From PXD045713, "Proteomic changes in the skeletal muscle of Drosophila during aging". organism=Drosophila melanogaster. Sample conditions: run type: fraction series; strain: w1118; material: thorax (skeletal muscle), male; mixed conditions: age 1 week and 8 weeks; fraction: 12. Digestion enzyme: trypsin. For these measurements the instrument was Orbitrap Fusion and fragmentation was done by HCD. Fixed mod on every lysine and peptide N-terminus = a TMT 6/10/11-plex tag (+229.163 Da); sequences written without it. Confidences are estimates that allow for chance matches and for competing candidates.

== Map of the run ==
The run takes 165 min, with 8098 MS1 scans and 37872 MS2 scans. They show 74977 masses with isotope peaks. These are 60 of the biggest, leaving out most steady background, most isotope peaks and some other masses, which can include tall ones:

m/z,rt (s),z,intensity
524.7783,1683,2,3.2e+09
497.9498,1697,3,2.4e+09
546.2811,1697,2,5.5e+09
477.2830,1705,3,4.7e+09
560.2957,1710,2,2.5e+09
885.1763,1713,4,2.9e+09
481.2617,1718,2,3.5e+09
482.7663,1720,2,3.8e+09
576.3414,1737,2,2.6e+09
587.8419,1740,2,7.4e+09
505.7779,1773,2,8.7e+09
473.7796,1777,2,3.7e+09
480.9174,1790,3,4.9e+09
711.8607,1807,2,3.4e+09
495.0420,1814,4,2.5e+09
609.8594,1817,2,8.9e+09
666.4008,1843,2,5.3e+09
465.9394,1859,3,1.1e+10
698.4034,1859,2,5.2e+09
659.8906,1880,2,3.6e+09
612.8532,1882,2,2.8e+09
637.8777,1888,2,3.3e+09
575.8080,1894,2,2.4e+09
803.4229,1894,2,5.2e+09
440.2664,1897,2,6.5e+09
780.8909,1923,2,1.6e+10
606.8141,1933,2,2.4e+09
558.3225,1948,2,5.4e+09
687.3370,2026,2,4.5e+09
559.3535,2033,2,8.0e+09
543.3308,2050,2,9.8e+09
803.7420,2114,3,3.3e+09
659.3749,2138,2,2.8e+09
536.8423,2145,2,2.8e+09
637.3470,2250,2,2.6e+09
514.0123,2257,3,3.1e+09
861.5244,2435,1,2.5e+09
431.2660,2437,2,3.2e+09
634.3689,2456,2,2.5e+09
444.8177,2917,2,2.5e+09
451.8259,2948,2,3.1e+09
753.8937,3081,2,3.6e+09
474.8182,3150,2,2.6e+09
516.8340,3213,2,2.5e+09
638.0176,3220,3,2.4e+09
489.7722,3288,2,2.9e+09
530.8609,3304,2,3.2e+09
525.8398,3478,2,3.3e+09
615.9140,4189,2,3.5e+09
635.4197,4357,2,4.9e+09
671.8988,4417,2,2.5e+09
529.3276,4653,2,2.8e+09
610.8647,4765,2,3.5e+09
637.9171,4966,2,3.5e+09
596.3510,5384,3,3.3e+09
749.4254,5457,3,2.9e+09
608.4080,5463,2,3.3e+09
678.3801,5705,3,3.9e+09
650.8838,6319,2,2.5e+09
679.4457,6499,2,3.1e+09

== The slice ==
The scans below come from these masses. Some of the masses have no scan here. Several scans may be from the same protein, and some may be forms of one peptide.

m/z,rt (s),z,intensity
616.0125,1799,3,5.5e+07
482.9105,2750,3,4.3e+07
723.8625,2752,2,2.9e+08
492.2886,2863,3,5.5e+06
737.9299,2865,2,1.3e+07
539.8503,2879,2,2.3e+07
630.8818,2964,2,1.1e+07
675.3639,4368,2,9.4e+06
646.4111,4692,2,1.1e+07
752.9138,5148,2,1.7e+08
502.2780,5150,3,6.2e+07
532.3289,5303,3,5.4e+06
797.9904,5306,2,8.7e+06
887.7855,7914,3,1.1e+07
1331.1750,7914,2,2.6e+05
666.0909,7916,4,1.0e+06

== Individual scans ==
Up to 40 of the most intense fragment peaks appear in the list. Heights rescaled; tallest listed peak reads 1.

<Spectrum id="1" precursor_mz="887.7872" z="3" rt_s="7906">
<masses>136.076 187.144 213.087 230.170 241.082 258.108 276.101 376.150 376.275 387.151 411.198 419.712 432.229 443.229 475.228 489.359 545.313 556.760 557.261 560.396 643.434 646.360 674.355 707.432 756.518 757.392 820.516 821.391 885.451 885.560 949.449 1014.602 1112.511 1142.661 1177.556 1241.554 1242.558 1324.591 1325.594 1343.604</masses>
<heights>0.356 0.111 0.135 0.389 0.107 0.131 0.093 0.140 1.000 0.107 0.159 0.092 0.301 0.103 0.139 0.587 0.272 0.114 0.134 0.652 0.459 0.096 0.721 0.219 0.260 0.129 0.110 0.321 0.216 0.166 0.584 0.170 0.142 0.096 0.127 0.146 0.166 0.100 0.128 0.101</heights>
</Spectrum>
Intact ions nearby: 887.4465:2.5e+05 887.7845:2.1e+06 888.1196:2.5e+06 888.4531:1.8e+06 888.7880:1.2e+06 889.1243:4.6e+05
Leading candidate: SDLEM(+15.99)QYETLQEELM(+15.99)ALK, near certain
Source protein: Keratin, type I cytoskeletal 9 (KRT9, P35527, Homo sapiens) (or a close relative), a common contaminant
Ions assigned: [(136.076, "imm(Y)"), (230.170, "tag ion"), (258.108, "QE internal"), (276.101, "M(+15.99)Q internal"), (376.275, "y(1)"), (387.151, "QEE internal"), (432.229, "b(2)"), (489.359, "y(2)"), (545.313, "b(3)"), (560.396, "y(3)"), (643.434, "y(4)-CH4SO"), (646.360, "a(4)"), (674.355, "b(4)"), (707.432, "y(4)"), (756.518, "y(5)-CH4SO"), (757.392, "b(5)-CH4SO"), (820.516, "y(5)"), (821.391, "b(5)"), (885.451, "b(6)-CH4SO"), (885.560, "y(6)-CH4SO"), (949.449, "b(6)"), (1014.602, "y(7)-CH4SO"), (1112.511, "b(7)"), (1142.661, "y(8)-CH4SO"), (1177.556, "b(8)-CH4SO"), (1241.554, "b(8)"), (1242.558, "b(8) 13C"), (1324.591, "b(9)-H2O"), (1325.594, "b(9)-H2O 13C")]

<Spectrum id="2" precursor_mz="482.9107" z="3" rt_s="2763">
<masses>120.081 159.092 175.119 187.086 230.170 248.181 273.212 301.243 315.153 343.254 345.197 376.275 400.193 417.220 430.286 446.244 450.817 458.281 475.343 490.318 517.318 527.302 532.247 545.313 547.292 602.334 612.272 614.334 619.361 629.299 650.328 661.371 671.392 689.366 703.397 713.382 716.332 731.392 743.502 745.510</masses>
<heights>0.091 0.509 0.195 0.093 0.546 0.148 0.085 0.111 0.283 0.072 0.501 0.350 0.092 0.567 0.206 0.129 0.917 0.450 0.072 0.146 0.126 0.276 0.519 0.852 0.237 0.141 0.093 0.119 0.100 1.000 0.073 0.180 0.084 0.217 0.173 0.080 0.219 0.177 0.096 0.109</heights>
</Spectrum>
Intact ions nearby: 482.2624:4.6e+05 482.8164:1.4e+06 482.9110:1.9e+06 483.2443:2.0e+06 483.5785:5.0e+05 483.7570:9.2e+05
Leading candidate: DISWSPDNQR, near certain
Source protein: Actin-interacting protein 1 (flr, Q9VU68)
Ions assigned: [(159.092, "imm(W)"), (175.119, "y(1)"), (230.170, "tag ion"), (315.153, "y(5) 2+"), (345.197, "b(1)"), (400.193, "y(3)-NH3"), (417.220, "y(3)"), (430.286, "a(2)"), (458.281, "b(2)"), (517.318, "a(3)"), (527.302, "b(3)-H2O"), (532.247, "y(4)"), (545.313, "b(3)"), (612.272, "y(5)-NH3"), (629.299, "y(5)"), (703.397, "a(4)"), (713.382, "b(4)-H2O"), (716.332, "y(6)"), (731.392, "b(4)")]

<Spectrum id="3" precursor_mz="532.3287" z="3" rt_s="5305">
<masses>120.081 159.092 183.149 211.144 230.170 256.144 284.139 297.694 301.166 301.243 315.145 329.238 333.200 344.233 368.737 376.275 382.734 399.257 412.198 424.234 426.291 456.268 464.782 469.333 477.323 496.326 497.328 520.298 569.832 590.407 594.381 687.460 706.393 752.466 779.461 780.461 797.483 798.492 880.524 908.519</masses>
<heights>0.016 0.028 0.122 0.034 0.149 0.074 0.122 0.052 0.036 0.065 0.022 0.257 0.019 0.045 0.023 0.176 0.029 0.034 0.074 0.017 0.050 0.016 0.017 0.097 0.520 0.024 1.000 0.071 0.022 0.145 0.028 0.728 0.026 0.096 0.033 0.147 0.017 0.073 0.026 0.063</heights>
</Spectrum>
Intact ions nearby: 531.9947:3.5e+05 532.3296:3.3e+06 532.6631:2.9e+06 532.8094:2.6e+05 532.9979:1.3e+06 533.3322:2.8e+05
Leading candidate: VPAPWQPITK, near certain
Source protein: Large ribosomal subunit protein uL16m (mRpL16, O46082)
Ions assigned: [(159.092, "imm(W)"), (183.149, "PI-CO internal"), (211.144, "PI internal"), (230.170, "tag ion"), (256.144, "PW-CO internal"), (284.139, "PW internal"), (301.243, "a(1)"), (315.145, "WQ internal"), (329.238, "b(1)"), (344.233, "y(4) 2+"), (376.275, "y(1)"), (399.257, "y(5)-H2O 2+"), (412.198, "PWQ internal"), (426.291, "b(2)"), (469.333, "a(3)"), (477.323, "y(2)"), (497.328, "b(3)"), (590.407, "y(3)"), (594.381, "b(4)"), (687.460, "y(4)"), (752.466, "a(5)"), (780.461, "b(5)"), (798.492, "y(5)-NH3"), (880.524, "a(6)"), (908.519, "b(6)")]

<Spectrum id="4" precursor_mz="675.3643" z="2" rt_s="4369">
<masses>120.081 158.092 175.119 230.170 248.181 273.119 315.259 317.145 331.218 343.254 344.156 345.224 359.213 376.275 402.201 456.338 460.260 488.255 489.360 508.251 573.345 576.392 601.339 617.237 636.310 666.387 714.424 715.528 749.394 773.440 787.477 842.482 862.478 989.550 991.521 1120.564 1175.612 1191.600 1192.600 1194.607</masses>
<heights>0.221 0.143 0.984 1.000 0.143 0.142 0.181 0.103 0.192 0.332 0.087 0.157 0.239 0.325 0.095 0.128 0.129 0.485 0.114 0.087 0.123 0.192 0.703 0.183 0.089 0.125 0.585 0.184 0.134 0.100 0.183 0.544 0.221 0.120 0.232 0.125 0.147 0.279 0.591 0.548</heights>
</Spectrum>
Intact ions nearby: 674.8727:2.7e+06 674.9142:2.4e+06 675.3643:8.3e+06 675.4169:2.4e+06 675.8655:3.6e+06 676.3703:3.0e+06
Leading candidate: EELLQFADR, near certain
Source protein: LD27564p (Dmel\CG9986, Q9VAU6)
Ions assigned: [(120.081, "imm(F)"), (158.092, "y(1)-NH3"), (175.119, "y(1)"), (230.170, "tag ion"), (273.119, "y(2)-NH3"), (331.218, "a(1)"), (344.156, "y(3)-NH3"), (359.213, "b(1)"), (460.260, "a(2)"), (488.255, "b(2)"), (508.251, "y(4)"), (573.345, "a(3)"), (601.339, "b(3)"), (636.310, "y(5)"), (714.424, "b(4)"), (749.394, "y(6)"), (842.482, "b(5)"), (862.478, "y(7)"), (989.550, "b(6)"), (991.521, "y(8)"), (1175.612, "b(8)")]

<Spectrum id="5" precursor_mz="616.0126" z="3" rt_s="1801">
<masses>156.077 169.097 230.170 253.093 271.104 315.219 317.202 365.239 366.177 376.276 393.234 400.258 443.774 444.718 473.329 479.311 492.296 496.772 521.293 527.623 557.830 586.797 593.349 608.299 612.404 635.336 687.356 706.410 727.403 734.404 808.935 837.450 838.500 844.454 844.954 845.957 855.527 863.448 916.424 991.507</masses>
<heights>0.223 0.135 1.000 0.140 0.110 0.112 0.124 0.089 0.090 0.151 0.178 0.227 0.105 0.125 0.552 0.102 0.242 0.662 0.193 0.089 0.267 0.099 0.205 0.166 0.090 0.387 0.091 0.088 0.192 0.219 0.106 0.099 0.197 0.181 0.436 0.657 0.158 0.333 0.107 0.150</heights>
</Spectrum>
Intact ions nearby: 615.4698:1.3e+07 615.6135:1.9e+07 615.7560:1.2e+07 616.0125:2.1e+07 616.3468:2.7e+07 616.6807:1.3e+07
Leading candidate: YQNVEQPERPK, near certain
Source protein: Large ribosomal subunit protein uL16m (mRpL16, O46082)
Ions assigned: [(230.170, "tag ion"), (315.219, "y(3) 2+"), (365.239, "a(1)"), (376.276, "y(1)"), (393.234, "b(1)"), (473.329, "y(2)"), (492.296, "y(6) 2+"), (521.293, "b(2)"), (612.404, "y(3)-NH3"), (635.336, "b(3)"), (687.356, "b(9) 2+"), (706.410, "a(4)"), (727.403, "y(10) 2+"), (734.404, "b(4)"), (838.500, "y(5)-NH3"), (855.527, "y(5)"), (863.448, "b(5)"), (991.507, "b(6)")]

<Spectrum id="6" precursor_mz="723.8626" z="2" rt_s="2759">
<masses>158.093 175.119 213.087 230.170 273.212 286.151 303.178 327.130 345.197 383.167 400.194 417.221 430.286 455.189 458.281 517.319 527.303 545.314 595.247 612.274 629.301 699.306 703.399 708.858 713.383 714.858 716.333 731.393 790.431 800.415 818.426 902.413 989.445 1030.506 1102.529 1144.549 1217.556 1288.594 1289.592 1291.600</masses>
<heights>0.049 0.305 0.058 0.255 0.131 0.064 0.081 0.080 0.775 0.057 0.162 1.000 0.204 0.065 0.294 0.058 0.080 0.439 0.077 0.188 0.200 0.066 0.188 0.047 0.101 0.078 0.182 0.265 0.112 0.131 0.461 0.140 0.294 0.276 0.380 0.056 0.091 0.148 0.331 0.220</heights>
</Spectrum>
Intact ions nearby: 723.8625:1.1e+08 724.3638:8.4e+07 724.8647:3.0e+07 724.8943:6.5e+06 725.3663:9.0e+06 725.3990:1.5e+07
Same neutral mass as scan 2, in a different charge state and at about the same time. Recurring here: that scan's b(1), b(2), b(3), b(4), y(1), y(3), y(5) and y(6).
Leading candidate: DISWSPDNQR, near certain
Source protein: Actin-interacting protein 1 (flr, Q9VU68)
Ions assigned: [(158.093, "y(1)-NH3"), (175.119, "y(1)"), (213.087, "PD internal"), (230.170, "tag ion"), (286.151, "y(2)-NH3"), (303.178, "y(2)"), (327.130, "PDN internal"), (345.197, "b(1)"), (400.194, "y(3)-NH3"), (417.221, "y(3)"), (430.286, "a(2)"), (455.189, "PDNQ internal"), (458.281, "b(2)"), (517.319, "a(3)"), (527.303, "b(3)-H2O"), (545.314, "b(3)"), (612.274, "y(5)-NH3"), (629.301, "y(5)"), (699.306, "y(6)-NH3"), (703.399, "a(4)"), (713.383, "b(4)-H2O"), (714.858, "prec-H2O 2+"), (716.333, "y(6)"), (731.393, "b(4)"), (790.431, "a(5)"), (800.415, "b(5)-H2O"), (818.426, "b(5)"), (902.413, "y(7)"), (989.445, "y(8)"), (1030.506, "b(7)"), (1102.529, "y(9)"), (1144.549, "b(8)")]

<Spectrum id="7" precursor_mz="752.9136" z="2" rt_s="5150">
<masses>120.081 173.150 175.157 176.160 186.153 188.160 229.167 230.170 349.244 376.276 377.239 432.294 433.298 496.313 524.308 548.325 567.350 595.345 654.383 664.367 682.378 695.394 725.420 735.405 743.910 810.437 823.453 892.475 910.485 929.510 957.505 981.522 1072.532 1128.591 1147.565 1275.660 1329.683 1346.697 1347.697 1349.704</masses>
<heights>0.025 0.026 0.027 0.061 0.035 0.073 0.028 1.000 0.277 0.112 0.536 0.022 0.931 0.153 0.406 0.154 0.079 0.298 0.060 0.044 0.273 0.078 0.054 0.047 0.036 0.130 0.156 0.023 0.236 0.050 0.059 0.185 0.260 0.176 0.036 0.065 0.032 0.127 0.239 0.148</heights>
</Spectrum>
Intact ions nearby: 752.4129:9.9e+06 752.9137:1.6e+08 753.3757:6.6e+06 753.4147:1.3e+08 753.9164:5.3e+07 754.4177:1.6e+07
Leading candidate: FFASAGFDGK, near certain
Source protein: Actin-interacting protein 1 (flr, Q9VU68)
Ions assigned: [(120.081, "imm(F)"), (230.170, "tag ion"), (349.244, "a(1)"), (376.276, "y(1)"), (377.239, "b(1)"), (433.298, "y(2)"), (496.313, "a(2)"), (524.308, "b(2)"), (548.325, "y(3)"), (567.350, "a(3)"), (595.345, "b(3)"), (654.383, "a(4)"), (664.367, "b(4)-H2O"), (682.378, "b(4)"), (695.394, "y(4)"), (735.405, "b(5)-H2O"), (743.910, "prec-H2O 2+"), (810.437, "b(6)"), (823.453, "y(6)"), (892.475, "y(7)-H2O"), (910.485, "y(7)"), (929.510, "a(7)"), (957.505, "b(7)"), (981.522, "y(8)"), (1072.532, "b(8)"), (1128.591, "y(9)")]

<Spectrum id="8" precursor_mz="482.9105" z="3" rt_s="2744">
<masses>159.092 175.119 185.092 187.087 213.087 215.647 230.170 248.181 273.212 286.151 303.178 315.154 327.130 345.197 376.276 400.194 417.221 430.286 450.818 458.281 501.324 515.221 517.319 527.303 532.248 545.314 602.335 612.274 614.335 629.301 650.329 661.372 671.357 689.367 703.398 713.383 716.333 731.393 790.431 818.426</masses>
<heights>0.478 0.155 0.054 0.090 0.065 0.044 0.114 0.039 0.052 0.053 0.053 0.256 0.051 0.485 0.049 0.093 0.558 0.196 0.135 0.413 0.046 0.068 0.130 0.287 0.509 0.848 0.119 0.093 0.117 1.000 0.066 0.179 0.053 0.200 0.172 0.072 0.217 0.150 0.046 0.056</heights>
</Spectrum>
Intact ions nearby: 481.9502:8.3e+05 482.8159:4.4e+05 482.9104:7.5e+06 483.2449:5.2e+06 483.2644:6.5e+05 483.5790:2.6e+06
Same precursor as scan 2 and at about the same time. The peaks in common include that scan's b(3), b(4), y(1), y(3), y(4), y(5), y(5) 2+ and y(6).
Leading candidate: DISWSPDNQR, near certain
Source protein: Actin-interacting protein 1 (flr, Q9VU68)
Ions assigned: [(159.092, "imm(W)"), (175.119, "y(1)"), (185.092, "SP internal"), (213.087, "PD internal"), (230.170, "tag ion"), (286.151, "y(2)-NH3"), (303.178, "y(2)"), (315.154, "y(5) 2+"), (327.130, "PDN internal"), (345.197, "b(1)"), (400.194, "y(3)-NH3"), (417.221, "y(3)"), (430.286, "a(2)"), (458.281, "b(2)"), (515.221, "y(4)-NH3"), (517.319, "a(3)"), (527.303, "b(3)-H2O"), (532.248, "y(4)"), (545.314, "b(3)"), (612.274, "y(5)-NH3"), (629.301, "y(5)"), (703.398, "a(4)"), (713.383, "b(4)-H2O"), (716.333, "y(6)"), (731.393, "b(4)"), (790.431, "a(5)"), (818.426, "b(5)")]

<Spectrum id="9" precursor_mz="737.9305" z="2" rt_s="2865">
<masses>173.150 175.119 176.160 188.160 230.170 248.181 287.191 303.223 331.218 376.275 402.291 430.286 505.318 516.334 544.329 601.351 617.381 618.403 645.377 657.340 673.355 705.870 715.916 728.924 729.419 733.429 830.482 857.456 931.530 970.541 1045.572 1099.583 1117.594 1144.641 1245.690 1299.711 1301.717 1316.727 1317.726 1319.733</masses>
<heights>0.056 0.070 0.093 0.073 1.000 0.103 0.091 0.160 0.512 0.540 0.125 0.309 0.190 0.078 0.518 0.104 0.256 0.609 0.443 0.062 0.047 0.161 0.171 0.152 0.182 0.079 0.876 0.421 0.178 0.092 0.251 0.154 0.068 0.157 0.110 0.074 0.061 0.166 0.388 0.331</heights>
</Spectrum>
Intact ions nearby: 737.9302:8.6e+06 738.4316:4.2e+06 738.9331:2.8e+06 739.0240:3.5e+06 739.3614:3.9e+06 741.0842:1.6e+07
Leading candidate: TVNTPDLEK, near certain
Source protein: Transcription factor Jra (Jra, P18289)
Ions assigned: [(230.170, "tag ion"), (303.223, "a(1)"), (331.218, "b(1)"), (376.275, "y(1)"), (402.291, "a(2)"), (430.286, "b(2)"), (505.318, "y(2)"), (516.334, "a(3)"), (544.329, "b(3)"), (617.381, "a(4)"), (618.403, "y(3)"), (645.377, "b(4)"), (728.924, "prec-H2O 2+"), (729.419, "prec-NH3 2+"), (733.429, "y(4)"), (830.482, "y(5)"), (857.456, "b(6)"), (931.530, "y(6)"), (970.541, "b(7)"), (1045.572, "y(7)"), (1099.583, "b(8)"), (1144.641, "y(8)")]

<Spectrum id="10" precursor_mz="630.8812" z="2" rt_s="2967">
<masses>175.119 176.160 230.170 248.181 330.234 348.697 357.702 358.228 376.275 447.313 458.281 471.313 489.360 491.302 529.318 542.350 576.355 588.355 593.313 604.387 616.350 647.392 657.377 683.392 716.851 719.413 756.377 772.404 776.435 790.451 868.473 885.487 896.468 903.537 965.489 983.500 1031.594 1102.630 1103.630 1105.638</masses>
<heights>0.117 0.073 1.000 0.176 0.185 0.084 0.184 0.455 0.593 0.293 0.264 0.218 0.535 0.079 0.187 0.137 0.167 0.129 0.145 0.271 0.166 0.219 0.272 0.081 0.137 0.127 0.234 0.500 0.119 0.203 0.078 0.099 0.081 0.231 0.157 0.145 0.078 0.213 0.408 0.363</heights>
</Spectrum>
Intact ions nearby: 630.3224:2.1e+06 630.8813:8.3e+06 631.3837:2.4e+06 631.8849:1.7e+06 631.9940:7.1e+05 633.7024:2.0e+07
Leading candidate: QLADDLK, very likely
Source protein: Diamond (dind, E2QCZ3)
Ions assigned: [(230.170, "tag ion"), (330.234, "a(1)"), (358.228, "b(1)"), (376.275, "y(1)"), (471.313, "b(2)"), (489.360, "y(2)"), (542.350, "b(3)"), (604.387, "y(3)"), (657.377, "b(4)"), (719.413, "y(4)"), (772.404, "b(5)"), (790.451, "y(5)"), (885.487, "b(6)"), (903.537, "y(6)")]

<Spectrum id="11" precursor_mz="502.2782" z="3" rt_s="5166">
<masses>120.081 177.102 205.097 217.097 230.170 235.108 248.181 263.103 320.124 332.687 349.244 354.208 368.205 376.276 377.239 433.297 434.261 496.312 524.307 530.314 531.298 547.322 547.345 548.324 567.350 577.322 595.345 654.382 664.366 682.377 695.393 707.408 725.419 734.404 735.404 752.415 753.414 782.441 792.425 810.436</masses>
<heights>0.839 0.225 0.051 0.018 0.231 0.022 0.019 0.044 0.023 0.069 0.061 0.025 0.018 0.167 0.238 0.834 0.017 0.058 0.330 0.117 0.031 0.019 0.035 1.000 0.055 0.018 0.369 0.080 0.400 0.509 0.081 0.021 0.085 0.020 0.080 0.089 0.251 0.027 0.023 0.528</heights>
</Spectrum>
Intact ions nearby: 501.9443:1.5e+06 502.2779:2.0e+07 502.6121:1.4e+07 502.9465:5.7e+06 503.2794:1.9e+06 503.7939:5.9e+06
Same neutral mass as scan 7, at another charge and at about the same time. Recurring here: that scan's b(2), b(3), b(4), b(6), y(1), y(2), y(3) and y(4).
Leading candidate: FFASAGFDGK, near certain
Source protein: Actin-interacting protein 1 (flr, Q9VU68)
Ions assigned: [(120.081, "imm(F)"), (177.102, "GF-CO internal"), (205.097, "GF internal"), (230.170, "tag ion"), (235.108, "FD-CO internal"), (263.103, "FD internal"), (320.124, "GFD internal"), (349.244, "a(1)"), (376.276, "y(1)"), (377.239, "b(1)"), (433.297, "y(2)"), (496.312, "a(2)"), (524.307, "b(2)"), (530.314, "y(3)-H2O"), (531.298, "y(3)-NH3"), (548.324, "y(3)"), (567.350, "a(3)"), (595.345, "b(3)"), (654.382, "a(4)"), (664.366, "b(4)-H2O"), (682.377, "b(4)"), (695.393, "y(4)"), (725.419, "a(5)"), (734.404, "y(5)-H2O"), (735.404, "b(5)-H2O"), (752.415, "y(5)"), (753.414, "b(5)"), (782.441, "a(6)"), (792.425, "b(6)-H2O"), (810.436, "b(6)")]

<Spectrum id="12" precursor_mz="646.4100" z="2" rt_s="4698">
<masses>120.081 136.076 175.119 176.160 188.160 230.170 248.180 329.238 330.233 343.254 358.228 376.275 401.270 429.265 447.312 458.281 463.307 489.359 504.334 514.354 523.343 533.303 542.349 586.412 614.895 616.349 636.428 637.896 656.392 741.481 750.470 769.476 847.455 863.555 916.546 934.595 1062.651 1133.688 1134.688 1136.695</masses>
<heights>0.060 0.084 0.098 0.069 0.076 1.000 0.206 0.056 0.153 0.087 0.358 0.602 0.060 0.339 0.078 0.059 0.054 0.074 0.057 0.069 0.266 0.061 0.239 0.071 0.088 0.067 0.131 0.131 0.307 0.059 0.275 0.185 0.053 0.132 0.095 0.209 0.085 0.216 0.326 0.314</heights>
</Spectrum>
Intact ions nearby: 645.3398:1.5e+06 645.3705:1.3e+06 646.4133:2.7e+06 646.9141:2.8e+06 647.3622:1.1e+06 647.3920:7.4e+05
Leading candidate: QAINLFK, near certain
Source protein: Diamond (dind, E2QCZ3)
Ions assigned: [(120.081, "imm(F)"), (230.170, "tag ion"), (330.233, "a(1)"), (358.228, "b(1)"), (376.275, "y(1)"), (401.270, "a(2)"), (429.265, "b(2)"), (514.354, "a(3)"), (523.343, "y(2)"), (542.349, "b(3)"), (636.428, "y(3)"), (637.896, "prec-NH3 2+"), (656.392, "b(4)"), (741.481, "a(5)"), (750.470, "y(4)"), (769.476, "b(5)"), (863.555, "y(5)"), (916.546, "b(6)"), (934.595, "y(6)")]

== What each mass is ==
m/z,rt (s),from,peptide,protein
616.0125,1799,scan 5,YQNVEQPERPK,mRpL16
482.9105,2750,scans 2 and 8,DISWSPDNQR,flr
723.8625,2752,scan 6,DISWSPDNQR,flr
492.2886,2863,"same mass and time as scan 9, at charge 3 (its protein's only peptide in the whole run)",TVNTPDLEK,Jra (rests on one peptide)
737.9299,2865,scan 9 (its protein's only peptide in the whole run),TVNTPDLEK,Jra (rests on one peptide)
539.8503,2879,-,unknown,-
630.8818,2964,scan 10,QLADDLK,dind
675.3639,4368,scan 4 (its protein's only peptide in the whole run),EELLQFADR,LD27564p (Q9VAU6) (rests on one peptide)
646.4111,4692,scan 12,QAINLFK,dind
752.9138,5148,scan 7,FFASAGFDGK,flr
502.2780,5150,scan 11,FFASAGFDGK,flr
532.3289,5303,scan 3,VPAPWQPITK,mRpL16
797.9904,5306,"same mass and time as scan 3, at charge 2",VPAPWQPITK,mRpL16
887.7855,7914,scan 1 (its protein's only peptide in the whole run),SDLEM(+15.99)QYETLQEELM(+15.99)ALK,"KRT9 of Homo sapiens (or a close relative), a contaminant (rests on one peptide)"
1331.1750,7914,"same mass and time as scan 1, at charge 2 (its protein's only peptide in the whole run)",SDLEM(+15.99)QYETLQEELM(+15.99)ALK,"KRT9 of Homo sapiens (or a close relative), a contaminant (rests on one peptide)"
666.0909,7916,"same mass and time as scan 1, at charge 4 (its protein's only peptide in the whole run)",SDLEM(+15.99)QYETLQEELM(+15.99)ALK,"KRT9 of Homo sapiens (or a close relative), a contaminant (rests on one peptide)"

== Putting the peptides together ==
- Scans 2, 6, 7, 8 and 11: 2 peptides of Actin-interacting protein 1 (flr, Q9VU68). These scans cover residues 113-122 and 209-218 of its 608 residues.
- Scans 3 and 5: 2 peptides of Large ribosomal subunit protein uL16m (mRpL16, O46082). These scans cover residues 48-58 and 136-145 of its 254 residues.
- Scans 10 and 12: 2 peptides of Diamond (dind, E2QCZ3). These scans cover residues 12-18 and 568-574 of its 592 residues.